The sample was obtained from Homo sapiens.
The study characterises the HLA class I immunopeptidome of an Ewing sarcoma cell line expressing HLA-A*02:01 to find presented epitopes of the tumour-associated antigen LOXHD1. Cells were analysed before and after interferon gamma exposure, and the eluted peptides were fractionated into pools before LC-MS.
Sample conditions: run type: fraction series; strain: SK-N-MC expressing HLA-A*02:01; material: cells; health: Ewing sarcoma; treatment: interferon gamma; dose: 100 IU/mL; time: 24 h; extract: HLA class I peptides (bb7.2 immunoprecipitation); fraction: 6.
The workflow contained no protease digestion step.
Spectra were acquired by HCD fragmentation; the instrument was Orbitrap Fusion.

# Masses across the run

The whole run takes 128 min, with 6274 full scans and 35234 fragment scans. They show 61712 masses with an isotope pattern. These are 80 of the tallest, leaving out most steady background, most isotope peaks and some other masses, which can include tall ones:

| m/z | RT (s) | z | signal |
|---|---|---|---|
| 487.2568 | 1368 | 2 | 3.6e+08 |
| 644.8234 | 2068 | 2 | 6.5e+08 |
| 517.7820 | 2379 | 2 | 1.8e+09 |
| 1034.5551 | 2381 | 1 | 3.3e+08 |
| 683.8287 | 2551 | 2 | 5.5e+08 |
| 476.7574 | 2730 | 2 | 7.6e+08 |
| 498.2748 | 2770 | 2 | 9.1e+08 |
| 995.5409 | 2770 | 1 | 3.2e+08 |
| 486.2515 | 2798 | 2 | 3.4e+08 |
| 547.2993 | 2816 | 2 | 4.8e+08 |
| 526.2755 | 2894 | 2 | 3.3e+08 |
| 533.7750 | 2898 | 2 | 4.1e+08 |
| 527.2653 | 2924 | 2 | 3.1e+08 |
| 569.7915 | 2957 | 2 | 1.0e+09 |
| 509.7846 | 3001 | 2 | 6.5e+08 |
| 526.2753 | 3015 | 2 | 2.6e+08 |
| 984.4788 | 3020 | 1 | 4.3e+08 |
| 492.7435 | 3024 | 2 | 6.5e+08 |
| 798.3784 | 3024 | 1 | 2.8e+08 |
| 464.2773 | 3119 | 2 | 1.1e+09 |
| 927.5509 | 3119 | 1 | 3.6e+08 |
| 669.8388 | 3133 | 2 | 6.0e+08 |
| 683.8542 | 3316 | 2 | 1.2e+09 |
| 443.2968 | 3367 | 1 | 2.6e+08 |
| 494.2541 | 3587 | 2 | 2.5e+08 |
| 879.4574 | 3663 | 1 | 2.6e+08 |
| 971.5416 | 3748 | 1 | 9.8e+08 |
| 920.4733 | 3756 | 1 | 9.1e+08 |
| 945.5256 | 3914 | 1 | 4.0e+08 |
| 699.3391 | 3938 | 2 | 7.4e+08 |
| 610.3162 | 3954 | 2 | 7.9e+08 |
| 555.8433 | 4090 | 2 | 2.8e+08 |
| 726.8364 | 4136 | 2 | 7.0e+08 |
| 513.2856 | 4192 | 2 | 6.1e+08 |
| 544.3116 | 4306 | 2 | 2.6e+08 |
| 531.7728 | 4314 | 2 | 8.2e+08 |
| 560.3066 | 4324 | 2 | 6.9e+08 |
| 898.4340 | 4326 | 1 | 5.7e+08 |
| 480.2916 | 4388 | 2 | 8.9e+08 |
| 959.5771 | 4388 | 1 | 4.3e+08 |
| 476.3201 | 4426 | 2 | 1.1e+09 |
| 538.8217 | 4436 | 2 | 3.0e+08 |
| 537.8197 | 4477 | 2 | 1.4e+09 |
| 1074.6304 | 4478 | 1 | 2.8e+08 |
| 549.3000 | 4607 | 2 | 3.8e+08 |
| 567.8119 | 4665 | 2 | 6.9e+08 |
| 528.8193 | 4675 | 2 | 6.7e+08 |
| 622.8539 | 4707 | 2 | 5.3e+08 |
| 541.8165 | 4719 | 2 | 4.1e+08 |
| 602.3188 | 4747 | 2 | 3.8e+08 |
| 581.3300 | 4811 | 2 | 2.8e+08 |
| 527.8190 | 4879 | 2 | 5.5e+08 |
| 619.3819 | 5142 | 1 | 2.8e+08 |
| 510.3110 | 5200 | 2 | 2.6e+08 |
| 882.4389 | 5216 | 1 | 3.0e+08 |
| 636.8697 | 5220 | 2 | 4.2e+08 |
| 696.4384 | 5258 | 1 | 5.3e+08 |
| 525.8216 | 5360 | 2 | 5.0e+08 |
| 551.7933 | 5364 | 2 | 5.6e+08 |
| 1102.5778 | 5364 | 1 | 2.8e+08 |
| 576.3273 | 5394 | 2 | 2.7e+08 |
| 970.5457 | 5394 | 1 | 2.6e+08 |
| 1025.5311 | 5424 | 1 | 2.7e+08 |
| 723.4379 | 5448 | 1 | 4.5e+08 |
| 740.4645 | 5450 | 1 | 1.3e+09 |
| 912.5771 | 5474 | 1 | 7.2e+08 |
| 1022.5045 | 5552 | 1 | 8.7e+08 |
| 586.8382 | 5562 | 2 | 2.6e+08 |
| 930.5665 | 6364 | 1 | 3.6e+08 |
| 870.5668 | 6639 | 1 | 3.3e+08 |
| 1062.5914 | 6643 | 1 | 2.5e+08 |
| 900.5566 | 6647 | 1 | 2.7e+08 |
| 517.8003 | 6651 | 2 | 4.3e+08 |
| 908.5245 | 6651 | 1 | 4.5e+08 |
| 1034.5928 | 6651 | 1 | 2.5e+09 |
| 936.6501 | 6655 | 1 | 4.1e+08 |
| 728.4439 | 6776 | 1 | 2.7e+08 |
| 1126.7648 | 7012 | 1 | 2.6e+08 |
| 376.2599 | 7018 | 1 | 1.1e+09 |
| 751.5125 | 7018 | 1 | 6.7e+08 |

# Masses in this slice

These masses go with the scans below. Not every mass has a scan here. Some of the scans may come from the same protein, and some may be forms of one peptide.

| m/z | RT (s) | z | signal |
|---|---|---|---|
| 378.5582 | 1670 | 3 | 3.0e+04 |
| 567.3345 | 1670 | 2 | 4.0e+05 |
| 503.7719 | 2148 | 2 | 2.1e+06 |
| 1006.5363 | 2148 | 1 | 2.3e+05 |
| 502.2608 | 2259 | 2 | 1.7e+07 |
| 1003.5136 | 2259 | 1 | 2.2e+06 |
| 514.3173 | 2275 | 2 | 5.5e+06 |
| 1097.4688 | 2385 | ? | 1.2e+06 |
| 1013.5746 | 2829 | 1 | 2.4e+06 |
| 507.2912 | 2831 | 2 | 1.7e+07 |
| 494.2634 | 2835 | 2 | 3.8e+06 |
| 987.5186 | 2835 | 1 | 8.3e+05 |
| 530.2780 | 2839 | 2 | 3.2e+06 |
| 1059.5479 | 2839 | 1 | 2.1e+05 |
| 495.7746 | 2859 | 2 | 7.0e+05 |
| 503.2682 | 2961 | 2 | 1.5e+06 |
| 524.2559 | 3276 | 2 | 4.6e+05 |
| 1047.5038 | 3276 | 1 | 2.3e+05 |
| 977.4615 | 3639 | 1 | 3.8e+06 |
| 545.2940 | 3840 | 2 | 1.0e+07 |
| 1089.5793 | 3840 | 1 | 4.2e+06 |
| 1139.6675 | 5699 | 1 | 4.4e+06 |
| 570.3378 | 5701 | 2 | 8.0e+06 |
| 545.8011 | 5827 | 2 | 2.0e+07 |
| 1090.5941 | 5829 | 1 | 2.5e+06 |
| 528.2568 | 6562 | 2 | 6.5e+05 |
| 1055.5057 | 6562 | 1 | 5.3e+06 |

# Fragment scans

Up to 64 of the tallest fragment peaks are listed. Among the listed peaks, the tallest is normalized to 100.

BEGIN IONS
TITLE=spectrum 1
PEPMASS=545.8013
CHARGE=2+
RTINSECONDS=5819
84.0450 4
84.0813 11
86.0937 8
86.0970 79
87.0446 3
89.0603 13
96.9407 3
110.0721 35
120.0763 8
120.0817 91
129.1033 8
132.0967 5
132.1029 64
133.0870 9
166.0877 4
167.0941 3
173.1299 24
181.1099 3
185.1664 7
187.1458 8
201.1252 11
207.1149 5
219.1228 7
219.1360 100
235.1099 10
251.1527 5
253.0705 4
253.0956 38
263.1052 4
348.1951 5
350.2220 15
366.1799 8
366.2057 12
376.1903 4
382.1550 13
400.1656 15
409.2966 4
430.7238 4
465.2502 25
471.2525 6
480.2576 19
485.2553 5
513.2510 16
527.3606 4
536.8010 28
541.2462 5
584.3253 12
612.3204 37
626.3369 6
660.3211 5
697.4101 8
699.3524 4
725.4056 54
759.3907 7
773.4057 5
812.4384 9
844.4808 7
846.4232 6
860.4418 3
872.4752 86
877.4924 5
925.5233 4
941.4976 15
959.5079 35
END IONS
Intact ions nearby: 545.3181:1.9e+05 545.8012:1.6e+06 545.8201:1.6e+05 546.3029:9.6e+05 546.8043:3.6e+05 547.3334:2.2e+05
Best match: VIHDFLFSL [very strong, 99%]
Peak labels: 86.0970 immonium L/I | 110.0721 immonium H | 120.0817 immonium F | 132.1029 y1 | 185.1664 a2 | 201.1252 y2-18 | 207.1149 internal FS-28 | 219.1360 y2 | 235.1099 internal FS | 251.1527 internal IH | 253.0956 internal HD | 263.1052 internal DF | 348.1951 y3-18 | 350.2220 b3 | 366.1799 internal IHD | 366.2057 y3 | 376.1903 internal DFL | 400.1656 internal HDF | 430.7238 y7-18^2 | 465.2502 b4 | 471.2525 b8-18^2 | 480.2576 b8^2 | 513.2510 internal IHDF | 536.8010 precursor-18^2 | 584.3253 a5 | 612.3204 b5 | 697.4101 a6 | 725.4056 b6 | 844.4808 a7 | 860.4418 y7-18 | 872.4752 b7 | 941.4976 b8-18 | 959.5079 b8

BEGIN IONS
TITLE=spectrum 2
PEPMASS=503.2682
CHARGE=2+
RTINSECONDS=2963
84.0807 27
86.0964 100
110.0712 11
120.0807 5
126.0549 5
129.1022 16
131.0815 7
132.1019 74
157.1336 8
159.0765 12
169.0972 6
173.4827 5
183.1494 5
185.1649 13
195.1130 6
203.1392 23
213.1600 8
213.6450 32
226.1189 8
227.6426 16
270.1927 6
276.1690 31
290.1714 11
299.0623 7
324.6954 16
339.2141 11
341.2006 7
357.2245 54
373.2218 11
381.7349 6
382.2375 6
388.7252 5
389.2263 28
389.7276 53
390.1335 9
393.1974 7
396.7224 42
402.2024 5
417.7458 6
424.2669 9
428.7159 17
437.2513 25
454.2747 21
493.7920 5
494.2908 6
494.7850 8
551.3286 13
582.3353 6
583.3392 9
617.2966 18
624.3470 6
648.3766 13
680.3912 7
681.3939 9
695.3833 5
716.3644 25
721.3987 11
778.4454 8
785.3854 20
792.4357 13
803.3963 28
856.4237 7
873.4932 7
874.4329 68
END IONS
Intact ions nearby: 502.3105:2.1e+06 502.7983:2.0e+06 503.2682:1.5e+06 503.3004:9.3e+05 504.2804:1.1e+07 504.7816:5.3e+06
Best match: KVMEEVSAI [very strong, 99%]
Peak labels: 84.0807 immonium K-17 | 86.0964 immonium L/I | 132.1019 y1 | 203.1392 y2 | 290.1714 y3 | 341.2006 b3-18 | 390.1335 internal MEE | 393.1974 b7-18^2 | 402.2024 b7^2 | 428.7159 b8-18^2 | 617.2966 b5 | 716.3644 b6 | 785.3854 b7-18 | 803.3963 b7 | 856.4237 b8-18 | 874.4329 b8

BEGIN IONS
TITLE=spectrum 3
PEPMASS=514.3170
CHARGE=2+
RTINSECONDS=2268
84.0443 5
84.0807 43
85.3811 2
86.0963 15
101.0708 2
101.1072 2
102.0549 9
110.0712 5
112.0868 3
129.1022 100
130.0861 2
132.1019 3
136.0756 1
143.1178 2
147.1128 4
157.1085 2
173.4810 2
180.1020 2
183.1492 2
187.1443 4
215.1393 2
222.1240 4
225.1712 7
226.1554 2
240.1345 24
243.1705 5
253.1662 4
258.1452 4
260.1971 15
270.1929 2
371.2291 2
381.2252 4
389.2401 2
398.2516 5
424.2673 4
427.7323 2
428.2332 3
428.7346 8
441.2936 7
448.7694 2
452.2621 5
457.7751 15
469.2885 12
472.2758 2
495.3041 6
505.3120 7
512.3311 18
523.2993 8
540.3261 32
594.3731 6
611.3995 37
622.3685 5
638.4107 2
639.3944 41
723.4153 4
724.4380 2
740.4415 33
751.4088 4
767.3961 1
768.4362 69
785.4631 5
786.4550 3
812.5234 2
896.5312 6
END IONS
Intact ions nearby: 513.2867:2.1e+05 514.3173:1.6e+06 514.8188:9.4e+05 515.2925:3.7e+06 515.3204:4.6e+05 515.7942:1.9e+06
Best match: RLQAAVEKL [very strong, 99%]
Peak labels: 84.0443 immonium E-18 | 84.0807 immonium K-17 | 86.0963 immonium L/I | 101.0708 immonium Q | 101.1072 immonium K | 102.0549 immonium E | 112.0868 immonium R-17 | 132.1019 y1 | 240.1345 internal EK-18 | 243.1705 y2-17 | 253.1662 b2-17 | 258.1452 internal EK | 260.1971 y2 | 270.1929 b2 | 371.2291 y3-18 | 381.2252 b3-17 | 389.2401 y3 | 398.2516 b3 | 441.2936 a4 | 448.7694 b8^2 | 452.2621 b4-17 | 469.2885 b4 | 505.3120 precursor-18^2 | 512.3311 a5 | 523.2993 b5-17 | 540.3261 b5 | 611.3995 a6 | 622.3685 b6-17 | 639.3944 b6 | 740.4415 a7 | 751.4088 b7-17 | 768.4362 b7 | 896.5312 b8

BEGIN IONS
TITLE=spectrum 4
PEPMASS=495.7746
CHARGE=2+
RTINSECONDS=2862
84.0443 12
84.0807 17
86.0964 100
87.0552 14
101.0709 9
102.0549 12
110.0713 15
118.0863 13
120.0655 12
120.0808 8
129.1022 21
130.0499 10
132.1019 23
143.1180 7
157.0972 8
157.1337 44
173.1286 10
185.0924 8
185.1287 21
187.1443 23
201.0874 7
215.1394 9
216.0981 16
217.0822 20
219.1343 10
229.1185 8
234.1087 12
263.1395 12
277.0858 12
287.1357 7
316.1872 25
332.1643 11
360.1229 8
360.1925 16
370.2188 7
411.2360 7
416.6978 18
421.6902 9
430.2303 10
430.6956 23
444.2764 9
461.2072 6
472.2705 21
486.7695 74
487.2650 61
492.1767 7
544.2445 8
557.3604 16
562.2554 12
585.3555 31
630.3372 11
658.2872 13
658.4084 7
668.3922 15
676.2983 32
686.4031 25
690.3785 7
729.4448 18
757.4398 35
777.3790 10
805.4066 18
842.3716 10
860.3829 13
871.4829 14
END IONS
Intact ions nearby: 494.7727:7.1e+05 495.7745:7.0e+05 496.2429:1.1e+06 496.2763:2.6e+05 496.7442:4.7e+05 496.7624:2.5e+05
Best match: RMLAITANT [very strong, 98%]
Peak labels: 86.0964 immonium L/I | 87.0552 immonium N | 102.0549 y1-18 | 120.0655 y1 | 187.1443 internal IT-28 | 215.1394 internal IT | 216.0981 y2-18 | 217.0822 y2-17 | 234.1087 y2 | 287.1357 y3-18 | 370.2188 b7-18^2 | 444.2764 a4 | 472.2705 b4 | 486.7695 precursor-18^2 | 487.2650 precursor-17^2 | 557.3604 a5 | 585.3555 b5 | 658.4084 a6 | 668.3922 b6-18 | 686.4031 b6 | 729.4448 a7 | 757.4398 b7 | 871.4829 b8
Likely also present: AIM(+15.99)ETNPSI [z=2] - 132.1019 y1 | 185.1287 b2 | 219.1343 y2 | 316.1872 y3 | 332.1643 b3 | 430.2303 y4 | 461.2072 b4 | 562.2554 b5 | 676.2983 b6 | 860.3829 b8

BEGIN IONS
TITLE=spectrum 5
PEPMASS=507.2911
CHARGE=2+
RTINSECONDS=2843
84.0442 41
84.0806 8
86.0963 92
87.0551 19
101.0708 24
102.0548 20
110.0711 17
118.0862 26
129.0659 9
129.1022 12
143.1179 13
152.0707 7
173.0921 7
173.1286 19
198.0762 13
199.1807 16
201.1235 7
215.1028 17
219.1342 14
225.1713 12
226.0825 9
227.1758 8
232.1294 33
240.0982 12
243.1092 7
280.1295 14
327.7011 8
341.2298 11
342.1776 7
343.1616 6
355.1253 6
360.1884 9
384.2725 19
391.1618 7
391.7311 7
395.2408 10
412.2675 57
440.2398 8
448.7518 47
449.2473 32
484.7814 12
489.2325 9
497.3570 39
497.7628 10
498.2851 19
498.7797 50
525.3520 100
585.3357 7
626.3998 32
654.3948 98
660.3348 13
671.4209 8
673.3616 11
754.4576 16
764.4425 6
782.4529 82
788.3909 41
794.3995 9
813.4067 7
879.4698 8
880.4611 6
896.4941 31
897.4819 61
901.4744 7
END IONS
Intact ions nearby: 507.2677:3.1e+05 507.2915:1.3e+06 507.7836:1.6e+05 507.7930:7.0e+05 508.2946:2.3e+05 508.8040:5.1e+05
Best match: RLAALEQNV [very strong, 99%]
Peak labels: 84.0442 immonium E-18 | 86.0963 immonium L/I | 87.0551 immonium N | 101.0708 immonium Q | 102.0548 immonium E | 118.0862 y1 | 215.1028 y2-17 | 232.1294 y2 | 243.1092 internal QN | 327.7011 b6^2 | 341.2298 b3 | 342.1776 y3-18 | 343.1616 y3-17 | 360.1884 y3 | 384.2725 a4 | 391.7311 b7^2 | 395.2408 b4-17 | 412.2675 b4 | 440.2398 b8-17^2 | 448.7518 b8^2 | 489.2325 y4 | 497.3570 a5 | 498.2851 precursor-18^2 | 498.7797 precursor-17^2 | 525.3520 b5 | 626.3998 a6 | 654.3948 b6 | 754.4576 a7 | 764.4425 b7-18 | 782.4529 b7 | 879.4698 b8-17 | 896.4941 b8

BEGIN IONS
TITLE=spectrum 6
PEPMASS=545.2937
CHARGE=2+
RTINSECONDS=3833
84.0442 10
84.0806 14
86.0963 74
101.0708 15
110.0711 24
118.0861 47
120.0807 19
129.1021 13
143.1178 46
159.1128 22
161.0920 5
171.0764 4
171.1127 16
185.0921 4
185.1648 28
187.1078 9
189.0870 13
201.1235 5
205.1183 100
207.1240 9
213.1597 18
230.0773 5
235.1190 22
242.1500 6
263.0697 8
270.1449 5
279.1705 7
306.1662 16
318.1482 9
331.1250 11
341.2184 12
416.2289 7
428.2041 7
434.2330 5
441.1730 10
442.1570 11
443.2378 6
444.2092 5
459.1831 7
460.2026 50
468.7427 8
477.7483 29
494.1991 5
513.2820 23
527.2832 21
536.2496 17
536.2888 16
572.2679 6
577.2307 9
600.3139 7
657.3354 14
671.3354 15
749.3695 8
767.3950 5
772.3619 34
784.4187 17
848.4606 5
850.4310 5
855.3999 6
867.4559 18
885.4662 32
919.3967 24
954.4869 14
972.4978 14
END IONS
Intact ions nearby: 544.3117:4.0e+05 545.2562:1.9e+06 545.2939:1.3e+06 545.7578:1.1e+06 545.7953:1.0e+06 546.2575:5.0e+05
Best match: VLQTNDLTSV [very strong, 99%]
Peak labels: 84.0442 immonium Q-17 | 86.0963 immonium L/I | 101.0708 immonium Q | 118.0861 y1 | 161.0920 internal TS-28 | 171.0764 internal TS-18 | 185.1648 a2 | 187.1078 y2-18 | 189.0870 internal TS | 205.1183 y2 | 213.1597 b2 | 230.0773 internal ND | 242.1500 internal LQ | 306.1662 y3 | 331.1250 internal TND | 341.2184 b3 | 444.2092 internal TNDL | 459.1831 internal QTND | 536.2888 precursor-18^2 | 671.3354 b6 | 749.3695 y7 | 767.3950 b7-17 | 784.4187 b7 | 867.4559 b8-18 | 885.4662 b8 | 954.4869 b9-18 | 972.4978 b9
Likely also present: GLM(+15.99)DGSPHFL [z=2] - 171.1127 b2 | 279.1705 y2 | 318.1482 b3 | 416.2289 y3 | 513.2820 y4 | 577.2307 b6 | 600.3139 y5 | 657.3354 y6 | 772.3619 y7 | 919.3967 y8

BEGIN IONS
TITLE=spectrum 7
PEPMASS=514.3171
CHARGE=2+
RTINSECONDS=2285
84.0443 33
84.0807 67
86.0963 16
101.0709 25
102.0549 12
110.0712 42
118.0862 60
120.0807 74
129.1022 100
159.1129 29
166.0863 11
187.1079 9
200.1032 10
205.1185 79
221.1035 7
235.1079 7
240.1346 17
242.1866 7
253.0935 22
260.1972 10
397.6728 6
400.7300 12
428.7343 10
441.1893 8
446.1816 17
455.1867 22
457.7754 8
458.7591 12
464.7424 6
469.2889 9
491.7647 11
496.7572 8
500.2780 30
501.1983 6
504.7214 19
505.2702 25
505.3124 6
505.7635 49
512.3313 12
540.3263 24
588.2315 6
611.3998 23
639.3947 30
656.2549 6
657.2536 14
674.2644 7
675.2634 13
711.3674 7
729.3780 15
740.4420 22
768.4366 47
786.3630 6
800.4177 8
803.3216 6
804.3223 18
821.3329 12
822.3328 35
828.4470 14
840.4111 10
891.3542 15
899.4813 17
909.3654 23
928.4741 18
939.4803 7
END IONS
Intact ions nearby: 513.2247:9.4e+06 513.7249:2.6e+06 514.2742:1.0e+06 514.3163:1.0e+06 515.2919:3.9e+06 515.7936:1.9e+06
Same precursor as scan 3 and at about the same time. Recurring here: that scan's b4, b5, b6, b7 and y2.
Best match: RLQAAVEKL [strong, 90%]
Peak labels: 84.0443 immonium E-18 | 84.0807 immonium K-17 | 86.0963 immonium L/I | 101.0709 immonium Q | 102.0549 immonium E | 242.1866 y2-18 | 260.1972 y2 | 469.2889 b4 | 505.3124 precursor-18^2 | 512.3313 a5 | 540.3263 b5 | 611.3998 a6 | 639.3947 b6 | 740.4420 a7 | 768.4366 b7

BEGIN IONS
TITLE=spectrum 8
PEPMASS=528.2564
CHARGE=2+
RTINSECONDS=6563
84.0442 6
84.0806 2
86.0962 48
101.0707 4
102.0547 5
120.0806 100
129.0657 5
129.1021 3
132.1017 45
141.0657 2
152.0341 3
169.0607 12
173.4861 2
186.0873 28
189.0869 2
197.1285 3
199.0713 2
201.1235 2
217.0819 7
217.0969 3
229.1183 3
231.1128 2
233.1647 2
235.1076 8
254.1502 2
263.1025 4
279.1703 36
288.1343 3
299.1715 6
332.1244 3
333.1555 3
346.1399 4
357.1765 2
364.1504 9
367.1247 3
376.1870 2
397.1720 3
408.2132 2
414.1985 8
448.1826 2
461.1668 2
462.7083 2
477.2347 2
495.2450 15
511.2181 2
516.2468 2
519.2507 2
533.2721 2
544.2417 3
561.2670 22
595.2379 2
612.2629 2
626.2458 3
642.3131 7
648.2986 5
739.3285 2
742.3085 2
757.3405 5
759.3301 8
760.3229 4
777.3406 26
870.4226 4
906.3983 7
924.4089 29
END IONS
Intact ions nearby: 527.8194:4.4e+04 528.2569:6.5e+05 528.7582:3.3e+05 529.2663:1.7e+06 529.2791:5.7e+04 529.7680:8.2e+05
Best match: GQLDFSEFL [very strong, 99%]
Peak labels: 84.0442 immonium E-18 | 86.0962 immonium L/I | 101.0707 immonium Q | 102.0547 immonium E | 120.0806 immonium F | 132.1017 y1 | 169.0607 b2-17 | 186.0873 b2 | 189.0869 internal SE-28 | 199.0713 internal SE-18 | 201.1235 internal LD-28 | 217.0819 internal SE | 217.0969 internal FS-18 | 229.1183 internal LD | 235.1076 internal FS | 263.1025 internal DF | 279.1703 y2 | 299.1715 b3 | 346.1399 internal FSE-18 | 357.1765 internal QLD | 364.1504 internal FSE | 376.1870 internal LDF | 397.1720 b4-17 | 408.2132 y3 | 414.1985 b4 | 477.2347 y4-18 | 495.2450 y4 | 511.2181 internal FSEF | 519.2507 precursor-18^2 | 533.2721 a5 | 544.2417 b5-17 | 561.2670 b5 | 642.3131 y5 | 648.2986 b6 | 739.3285 y6-18 | 757.3405 y6 | 759.3301 b7-18 | 777.3406 b7 | 870.4226 y7 | 906.3983 b8-18 | 924.4089 b8

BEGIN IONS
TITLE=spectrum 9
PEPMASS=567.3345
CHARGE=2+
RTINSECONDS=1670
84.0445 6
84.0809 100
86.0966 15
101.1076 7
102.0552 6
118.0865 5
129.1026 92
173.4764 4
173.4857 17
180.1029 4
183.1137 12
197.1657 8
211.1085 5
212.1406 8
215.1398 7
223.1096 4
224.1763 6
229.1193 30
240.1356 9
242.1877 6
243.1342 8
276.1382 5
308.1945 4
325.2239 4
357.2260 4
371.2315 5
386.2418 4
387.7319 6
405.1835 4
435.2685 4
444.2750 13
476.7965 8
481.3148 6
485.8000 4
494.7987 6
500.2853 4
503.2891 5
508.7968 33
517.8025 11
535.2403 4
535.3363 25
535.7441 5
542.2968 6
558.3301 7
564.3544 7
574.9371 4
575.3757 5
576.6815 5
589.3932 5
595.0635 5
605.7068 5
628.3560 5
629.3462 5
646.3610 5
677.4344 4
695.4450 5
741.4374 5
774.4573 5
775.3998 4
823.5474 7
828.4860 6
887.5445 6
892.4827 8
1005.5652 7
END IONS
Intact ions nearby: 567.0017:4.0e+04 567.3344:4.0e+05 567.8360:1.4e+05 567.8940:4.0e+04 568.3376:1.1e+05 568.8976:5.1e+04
Best match: KLM(+15.99)KEKLEV [very strong, 99%]
Peak labels: 84.0445 immonium E-18 | 84.0809 immonium K-17 | 86.0966 immonium L/I | 101.1076 a1 | 102.0552 immonium E | 118.0865 y1 | 224.1763 b2-18 | 229.1193 y2-18 | 242.1877 b2 | 325.2239 b3-64 | 371.2315 internal EKL | 386.2418 internal KEK | 387.7319 b6^2 | 405.1835 internal M(+15.99)KE | 435.2685 b7-18^2 | 444.2750 b7^2 | 500.2853 b4-17 | 503.2891 y8^2 | 508.7968 b8^2 | 535.3363 precursor-64^2 | 558.3301 precursor-18^2 | 628.3560 b5-18 | 646.3610 b5 | 774.4573 b6 | 823.5474 b7-64 | 828.4860 y7-64 | 887.5445 b7 | 892.4827 y7 | 1005.5652 y8

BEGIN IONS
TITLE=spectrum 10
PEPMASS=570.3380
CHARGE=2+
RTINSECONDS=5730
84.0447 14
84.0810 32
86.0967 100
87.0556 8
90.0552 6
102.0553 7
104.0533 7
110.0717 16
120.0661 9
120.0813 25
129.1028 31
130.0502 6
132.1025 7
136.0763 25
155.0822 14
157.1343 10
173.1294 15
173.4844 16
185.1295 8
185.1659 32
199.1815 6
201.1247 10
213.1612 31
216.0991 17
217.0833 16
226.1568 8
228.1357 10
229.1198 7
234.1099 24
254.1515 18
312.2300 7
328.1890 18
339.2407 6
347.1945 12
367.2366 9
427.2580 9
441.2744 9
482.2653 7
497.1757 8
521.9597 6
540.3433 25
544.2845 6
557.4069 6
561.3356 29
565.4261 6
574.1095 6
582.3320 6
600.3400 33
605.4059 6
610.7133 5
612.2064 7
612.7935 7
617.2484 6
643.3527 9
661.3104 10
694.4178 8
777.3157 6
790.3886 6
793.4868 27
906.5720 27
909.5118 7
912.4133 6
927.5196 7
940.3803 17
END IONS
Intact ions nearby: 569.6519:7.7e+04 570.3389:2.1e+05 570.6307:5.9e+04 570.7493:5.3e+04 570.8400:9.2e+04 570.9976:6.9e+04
Best match: VLVDLPGVINT [very strong, 99%]
Peak labels: 86.0967 immonium L/I | 87.0556 immonium N | 102.0553 y1-18 | 120.0661 y1 | 155.0822 internal PG | 185.1659 a2 | 201.1247 internal DL-28 | 213.1612 b2 | 216.0991 y2-18 | 217.0833 y2-17 | 228.1357 internal IN | 229.1198 internal DL | 234.1099 y2 | 254.1515 internal PGV | 312.2300 b3 | 328.1890 internal LVD | 347.1945 y3 | 367.2366 internal LPGV | 427.2580 b4 | 441.2744 internal LVDL | 540.3433 b5 | 561.3356 precursor-18^2 | 582.3320 y6-18 | 600.3400 y6 | 694.4178 b7 | 793.4868 b8 | 906.5720 b9 | 909.5118 y9-18 | 927.5196 y9

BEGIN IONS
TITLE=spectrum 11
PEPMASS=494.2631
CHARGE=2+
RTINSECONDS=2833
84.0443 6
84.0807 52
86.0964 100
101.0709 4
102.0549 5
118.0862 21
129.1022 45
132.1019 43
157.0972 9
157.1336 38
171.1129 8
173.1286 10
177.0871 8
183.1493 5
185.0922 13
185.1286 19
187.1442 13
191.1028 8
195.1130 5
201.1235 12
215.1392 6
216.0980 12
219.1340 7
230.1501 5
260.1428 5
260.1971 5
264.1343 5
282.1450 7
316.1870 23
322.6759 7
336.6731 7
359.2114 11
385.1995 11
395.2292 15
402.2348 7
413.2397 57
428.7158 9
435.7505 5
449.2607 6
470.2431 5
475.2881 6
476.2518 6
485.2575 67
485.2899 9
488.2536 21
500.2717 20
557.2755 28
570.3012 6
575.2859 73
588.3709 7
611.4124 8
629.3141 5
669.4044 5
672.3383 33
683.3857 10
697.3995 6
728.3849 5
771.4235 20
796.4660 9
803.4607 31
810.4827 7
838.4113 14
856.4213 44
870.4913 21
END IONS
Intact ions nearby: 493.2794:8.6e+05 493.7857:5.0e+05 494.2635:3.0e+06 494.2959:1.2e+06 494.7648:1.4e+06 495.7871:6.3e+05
Best match: KMVESPPSL [very strong, 99%]
Peak labels: 84.0443 immonium E-18 | 84.0807 immonium K-17 | 86.0964 immonium L/I | 102.0549 immonium E | 132.1019 y1 | 157.0972 internal SP-28 | 185.0922 internal SP | 195.1130 internal PP | 201.1235 y2-18 | 219.1340 y2 | 260.1428 b2 | 264.1343 internal SPP-18 | 282.1450 internal SPP | 316.1870 y3 | 336.6731 b6^2 | 359.2114 b3 | 385.1995 b7^2 | 395.2292 y4-18 | 413.2397 y4 | 428.7158 b8^2 | 470.2431 b4-18 | 485.2575 precursor-18^2 | 488.2536 b4 | 500.2717 y5 | 557.2755 b5-18 | 575.2859 b5 | 629.3141 y6 | 672.3383 b6 | 728.3849 y7 | 838.4113 b8-18 | 856.4213 b8

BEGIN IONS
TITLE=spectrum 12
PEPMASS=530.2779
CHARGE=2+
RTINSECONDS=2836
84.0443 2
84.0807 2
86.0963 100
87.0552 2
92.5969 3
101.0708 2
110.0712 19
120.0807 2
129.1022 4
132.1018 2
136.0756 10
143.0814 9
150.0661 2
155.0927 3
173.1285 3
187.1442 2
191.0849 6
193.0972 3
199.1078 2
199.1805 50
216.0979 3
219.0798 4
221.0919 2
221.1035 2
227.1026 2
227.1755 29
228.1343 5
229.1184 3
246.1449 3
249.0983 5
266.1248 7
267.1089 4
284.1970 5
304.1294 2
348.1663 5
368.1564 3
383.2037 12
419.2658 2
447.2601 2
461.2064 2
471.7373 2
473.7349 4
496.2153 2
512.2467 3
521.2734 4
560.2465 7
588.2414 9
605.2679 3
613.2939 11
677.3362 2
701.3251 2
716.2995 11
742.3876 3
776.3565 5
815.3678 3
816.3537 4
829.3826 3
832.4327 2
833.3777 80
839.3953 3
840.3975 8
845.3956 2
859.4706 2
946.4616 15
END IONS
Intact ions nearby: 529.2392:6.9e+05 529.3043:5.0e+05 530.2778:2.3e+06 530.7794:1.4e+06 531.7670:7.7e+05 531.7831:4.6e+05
Best match: ILGYTEHQV [very strong, 99%]
Peak labels: 84.0443 immonium E-18 | 86.0963 immonium L/I | 101.0708 immonium Q | 110.0712 immonium H | 136.0756 immonium Y | 193.0972 internal GY-28 | 199.1805 a2 | 221.0919 internal GY | 227.1755 b2 | 228.1343 y2-18 | 229.1184 y2-17 | 246.1449 y2 | 249.0983 internal EH-18 | 266.1248 internal HQ | 267.1089 internal EH | 284.1970 b3 | 368.1564 internal TEH | 383.2037 y3 | 419.2658 a4 | 447.2601 b4 | 471.7373 b8^2 | 473.7349 y8^2 | 496.2153 internal TEHQ | 512.2467 y4 | 521.2734 precursor-18^2 | 613.2939 y5 | 776.3565 y6 | 815.3678 y7-18 | 816.3537 y7-17 | 833.3777 y7 | 946.4616 y8

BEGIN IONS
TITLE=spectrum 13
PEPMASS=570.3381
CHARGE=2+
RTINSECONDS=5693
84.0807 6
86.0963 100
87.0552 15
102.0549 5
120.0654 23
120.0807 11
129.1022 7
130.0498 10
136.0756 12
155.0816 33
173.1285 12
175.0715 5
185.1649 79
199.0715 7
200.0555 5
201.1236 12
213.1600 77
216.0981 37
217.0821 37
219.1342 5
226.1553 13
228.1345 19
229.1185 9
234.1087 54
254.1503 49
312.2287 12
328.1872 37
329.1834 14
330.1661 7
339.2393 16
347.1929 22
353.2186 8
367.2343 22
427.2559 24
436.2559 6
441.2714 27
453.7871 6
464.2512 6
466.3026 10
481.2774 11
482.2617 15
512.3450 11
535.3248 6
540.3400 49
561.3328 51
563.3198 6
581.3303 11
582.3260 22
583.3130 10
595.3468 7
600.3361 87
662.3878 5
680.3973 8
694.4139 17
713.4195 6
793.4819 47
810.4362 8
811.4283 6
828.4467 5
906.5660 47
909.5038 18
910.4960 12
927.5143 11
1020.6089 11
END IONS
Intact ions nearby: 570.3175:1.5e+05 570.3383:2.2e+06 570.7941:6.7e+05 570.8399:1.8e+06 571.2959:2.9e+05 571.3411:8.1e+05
Same precursor as scan 10. The peaks in common include that scan's b7, b8, b9, y1, y2, y3, y6 and y9.
Best match: VLVDLPGVINT [very strong, 99%]
Peak labels: 86.0963 immonium L/I | 87.0552 immonium N | 102.0549 y1-18 | 120.0654 y1 | 155.0816 internal PG | 185.1649 a2 | 201.1236 internal DL-28 | 213.1600 b2 | 216.0981 y2-18 | 217.0821 y2-17 | 228.1345 internal IN | 229.1185 internal DL | 234.1087 y2 | 254.1503 internal PGV | 312.2287 b3 | 328.1872 internal LVD | 329.1834 y3-18 | 330.1661 y3-17 | 347.1929 y3 | 367.2343 internal LPGV | 427.2559 b4 | 441.2714 internal LVDL | 481.2774 internal PGVIN | 512.3450 a5 | 540.3400 b5 | 561.3328 precursor-18^2 | 582.3260 y6-18 | 583.3130 y6-17 | 600.3361 y6 | 694.4139 b7 | 713.4195 y7 | 793.4819 b8 | 810.4362 y8-18 | 828.4467 y8 | 906.5660 b9 | 909.5038 y9-18 | 910.4960 y9-17 | 927.5143 y9 | 1020.6089 b10

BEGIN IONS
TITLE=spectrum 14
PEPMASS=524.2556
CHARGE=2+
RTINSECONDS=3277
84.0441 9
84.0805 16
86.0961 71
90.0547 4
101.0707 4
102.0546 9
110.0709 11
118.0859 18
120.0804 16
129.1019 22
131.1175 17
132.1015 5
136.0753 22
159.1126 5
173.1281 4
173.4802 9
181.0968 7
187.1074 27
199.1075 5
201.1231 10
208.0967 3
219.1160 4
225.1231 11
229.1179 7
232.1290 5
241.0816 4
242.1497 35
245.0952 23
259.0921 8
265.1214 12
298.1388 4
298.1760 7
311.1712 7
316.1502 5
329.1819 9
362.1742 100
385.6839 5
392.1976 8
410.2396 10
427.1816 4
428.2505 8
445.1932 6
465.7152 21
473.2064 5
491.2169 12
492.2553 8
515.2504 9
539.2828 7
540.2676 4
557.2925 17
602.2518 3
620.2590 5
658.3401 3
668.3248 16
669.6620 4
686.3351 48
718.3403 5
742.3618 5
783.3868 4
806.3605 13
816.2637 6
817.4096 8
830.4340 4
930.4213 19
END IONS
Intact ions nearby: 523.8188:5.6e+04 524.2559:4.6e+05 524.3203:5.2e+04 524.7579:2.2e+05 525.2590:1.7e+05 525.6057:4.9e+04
Best match: LQSVEEPM(+15.99)V [very strong, 99%]
Peak labels: 84.0441 immonium E-18 | 86.0961 immonium L/I | 101.0707 immonium Q | 102.0546 immonium E | 118.0859 y1 | 159.1126 internal SV-28 | 187.1074 internal SV | 201.1231 y2-64 | 225.1231 b2-17 | 229.1179 internal VE | 241.0816 internal EE-18 | 242.1497 b2 | 245.0952 internal PM(+15.99) | 259.0921 internal EE | 265.1214 y2 | 298.1388 internal SVE-18 | 298.1760 y3-64 | 311.1712 b3-18 | 316.1502 internal SVE | 329.1819 b3 | 362.1742 y3 | 410.2396 b4-18 | 428.2505 b4 | 445.1932 internal SVEE | 473.2064 y4-18 | 491.2169 y4 | 492.2553 precursor-64^2 | 515.2504 precursor-18^2 | 539.2828 b5-18 | 540.2676 b5-17 | 557.2925 b5 | 602.2518 y5-18 | 620.2590 y5 | 658.3401 a6 | 668.3248 b6-18 | 686.3351 b6 | 742.3618 y7-64 | 783.3868 b7 | 806.3605 y7 | 930.4213 b8

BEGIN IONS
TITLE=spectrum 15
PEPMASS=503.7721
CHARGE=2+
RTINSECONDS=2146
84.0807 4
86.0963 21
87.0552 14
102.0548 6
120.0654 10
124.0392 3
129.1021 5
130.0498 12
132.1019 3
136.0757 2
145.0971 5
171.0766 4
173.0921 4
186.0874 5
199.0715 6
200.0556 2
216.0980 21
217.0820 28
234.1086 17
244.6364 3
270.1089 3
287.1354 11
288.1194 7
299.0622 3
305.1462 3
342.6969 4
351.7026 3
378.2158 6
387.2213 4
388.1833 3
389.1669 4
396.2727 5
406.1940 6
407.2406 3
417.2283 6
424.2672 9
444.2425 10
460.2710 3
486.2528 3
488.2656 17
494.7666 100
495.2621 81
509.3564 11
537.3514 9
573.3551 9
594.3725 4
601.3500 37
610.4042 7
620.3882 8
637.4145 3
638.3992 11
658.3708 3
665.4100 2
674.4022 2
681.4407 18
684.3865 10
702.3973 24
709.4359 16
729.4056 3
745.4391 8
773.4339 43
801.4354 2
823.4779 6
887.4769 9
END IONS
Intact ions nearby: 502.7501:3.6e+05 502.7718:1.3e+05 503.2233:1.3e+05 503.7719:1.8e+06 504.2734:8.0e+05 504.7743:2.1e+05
Compared with scan 4, the neutral mass is about 16.00 Da heavier. Shared peaks include that scan's y1 and y2. Shifted by that mass: scan 4's b4 to 488.2656, b5 to 601.3500, b6 to 702.3973, b7 to 773.4339, b8 to 887.4769.
Best match: RM(+15.99)LAITANT [very strong, 99%]
Peak labels: 86.0963 immonium L/I | 87.0552 immonium N | 102.0548 y1-18 | 120.0654 y1 | 145.0971 internal TA-28 | 173.0921 internal TA | 186.0874 internal AN | 216.0980 y2-18 | 217.0820 y2-17 | 234.1086 y2 | 244.6364 b4^2 | 287.1354 y3-18 | 288.1194 y3-17 | 305.1462 y3 | 342.6969 b6-18^2 | 351.7026 b6^2 | 378.2158 b7-18^2 | 387.2213 b7^2 | 388.1833 y4-18 | 389.1669 y4-17 | 406.1940 y4 | 417.2283 b3 | 424.2672 b4-64 | 444.2425 b8^2 | 460.2710 a4 | 488.2656 b4 | 494.7666 precursor-18^2 | 495.2621 precursor-17^2 | 537.3514 b5-64 | 573.3551 a5 | 601.3500 b5 | 638.3992 b6-64 | 674.4022 a6 | 684.3865 b6-18 | 702.3973 b6 | 709.4359 b7-64 | 745.4391 a7 | 773.4339 b7 | 823.4779 b8-64 | 887.4769 b8

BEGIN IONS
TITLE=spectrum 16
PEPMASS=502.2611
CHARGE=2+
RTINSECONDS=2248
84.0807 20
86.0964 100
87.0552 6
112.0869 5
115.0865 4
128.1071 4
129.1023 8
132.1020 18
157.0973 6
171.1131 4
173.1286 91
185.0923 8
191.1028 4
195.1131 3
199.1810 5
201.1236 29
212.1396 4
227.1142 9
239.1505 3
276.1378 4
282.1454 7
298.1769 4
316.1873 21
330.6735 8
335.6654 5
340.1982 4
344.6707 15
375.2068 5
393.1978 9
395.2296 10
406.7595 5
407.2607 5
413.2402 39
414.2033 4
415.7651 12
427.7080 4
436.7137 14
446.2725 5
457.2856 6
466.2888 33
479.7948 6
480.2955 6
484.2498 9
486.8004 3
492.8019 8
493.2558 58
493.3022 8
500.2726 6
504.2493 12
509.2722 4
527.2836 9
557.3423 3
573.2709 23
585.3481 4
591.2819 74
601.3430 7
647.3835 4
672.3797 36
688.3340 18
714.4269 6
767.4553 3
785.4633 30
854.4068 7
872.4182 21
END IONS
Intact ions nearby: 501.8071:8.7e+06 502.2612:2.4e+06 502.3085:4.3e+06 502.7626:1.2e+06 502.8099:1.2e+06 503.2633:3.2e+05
Compared with scan 11, the neutral mass is about 16.00 Da heavier. The peaks in common include that scan's y1, y3, y4 and y5. Shifted by that mass: scan 11's b2 to 276.1378, b3 to 375.2068, b4 to 504.2493, b5 to 591.2819, b6 to 688.3340.
Best match: KM(+15.99)VESPPSL [very strong, 99%]
Peak labels: 84.0807 immonium K-17 | 86.0964 immonium L/I | 132.1020 y1 | 157.0973 internal SP-28 | 185.0923 internal SP | 195.1131 internal PP | 201.1236 y2-18 | 212.1396 b2-64 | 276.1378 b2 | 282.1454 internal SPP | 298.1769 y3-18 | 316.1873 y3 | 335.6654 b6-18^2 | 344.6707 b6^2 | 375.2068 b3 | 393.1978 b7^2 | 395.2296 y4-18 | 413.2402 y4 | 427.7080 b8-18^2 | 436.7137 b8^2 | 493.2558 precursor-18^2 | 500.2726 y5 | 504.2493 b4 | 527.2836 b5-64 | 573.2709 b5-18 | 591.2819 b5 | 688.3340 b6 | 854.4068 b8-18 | 872.4182 b8

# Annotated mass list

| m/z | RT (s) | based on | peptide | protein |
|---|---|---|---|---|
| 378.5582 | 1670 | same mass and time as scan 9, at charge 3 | KLM(+15.99)KEKLEV | AKAP9 |
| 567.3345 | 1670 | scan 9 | KLM(+15.99)KEKLEV | AKAP9 |
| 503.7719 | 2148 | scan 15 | RM(+15.99)LAITANT | OPA1 |
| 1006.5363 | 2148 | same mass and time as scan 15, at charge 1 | RM(+15.99)LAITANT | OPA1 |
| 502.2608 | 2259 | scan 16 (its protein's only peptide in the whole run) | KM(+15.99)VESPPSL | ALG11 (rests on one peptide) |
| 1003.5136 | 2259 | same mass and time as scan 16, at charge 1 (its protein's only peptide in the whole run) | KM(+15.99)VESPPSL | ALG11 (rests on one peptide) |
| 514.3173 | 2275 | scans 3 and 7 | RLQAAVEKL | AKAP9 |
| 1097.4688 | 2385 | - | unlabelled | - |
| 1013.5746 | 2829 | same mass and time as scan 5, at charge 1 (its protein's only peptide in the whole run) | RLAALEQNV | BAZ2A (rests on one peptide) |
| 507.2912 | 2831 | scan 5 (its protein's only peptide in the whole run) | RLAALEQNV | BAZ2A (rests on one peptide) |
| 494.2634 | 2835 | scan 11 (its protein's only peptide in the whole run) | KMVESPPSL | ALG11 (rests on one peptide) |
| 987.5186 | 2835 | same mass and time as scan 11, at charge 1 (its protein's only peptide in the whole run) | KMVESPPSL | ALG11 (rests on one peptide) |
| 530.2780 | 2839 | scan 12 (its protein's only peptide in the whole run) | ILGYTEHQV | GAPDH (rests on one peptide) |
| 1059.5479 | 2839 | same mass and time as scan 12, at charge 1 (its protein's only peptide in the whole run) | ILGYTEHQV | GAPDH (rests on one peptide) |
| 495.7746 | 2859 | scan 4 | RMLAITANT | OPA1 |
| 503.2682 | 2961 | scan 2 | KVMEEVSAI | APC |
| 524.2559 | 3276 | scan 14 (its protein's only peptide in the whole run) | LQSVEEPM(+15.99)V | COMMD4 (rests on one peptide) |
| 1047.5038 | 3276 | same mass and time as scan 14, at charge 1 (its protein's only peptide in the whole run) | LQSVEEPM(+15.99)V | COMMD4 (rests on one peptide) |
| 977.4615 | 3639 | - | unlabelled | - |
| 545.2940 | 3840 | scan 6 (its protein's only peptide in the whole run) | VLQTNDLTSV | MCRS1 (rests on one peptide) |
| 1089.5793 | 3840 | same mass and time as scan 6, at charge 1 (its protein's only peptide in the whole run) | VLQTNDLTSV | MCRS1 (rests on one peptide) |
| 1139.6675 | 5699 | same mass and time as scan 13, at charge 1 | VLVDLPGVINT | OPA1 |
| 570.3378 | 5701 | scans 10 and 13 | VLVDLPGVINT | OPA1 |
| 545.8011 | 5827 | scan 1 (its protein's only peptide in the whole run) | VIHDFLFSL | FAF2 (rests on one peptide) |
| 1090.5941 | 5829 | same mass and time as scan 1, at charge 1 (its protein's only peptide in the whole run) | VIHDFLFSL | FAF2 (rests on one peptide) |
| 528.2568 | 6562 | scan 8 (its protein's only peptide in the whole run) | GQLDFSEFL | S100A11 (rests on one peptide) |
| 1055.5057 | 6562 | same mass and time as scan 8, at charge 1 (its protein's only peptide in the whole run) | GQLDFSEFL | S100A11 (rests on one peptide) |

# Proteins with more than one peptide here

- Scans 3, 7 and 9: 2 peptides of A-kinase anchor protein 9 (AKAP9, Q99996). These scans cover residues 1849-1857 and 2000-2008 of its 3907 residues.
- Scans 4, 10, 13 and 15: 2 peptides of Dynamin-like GTPase OPA1, mitochondrial (OPA1, O60313). These scans cover residues 395-405 and 885-893 of its 960 residues.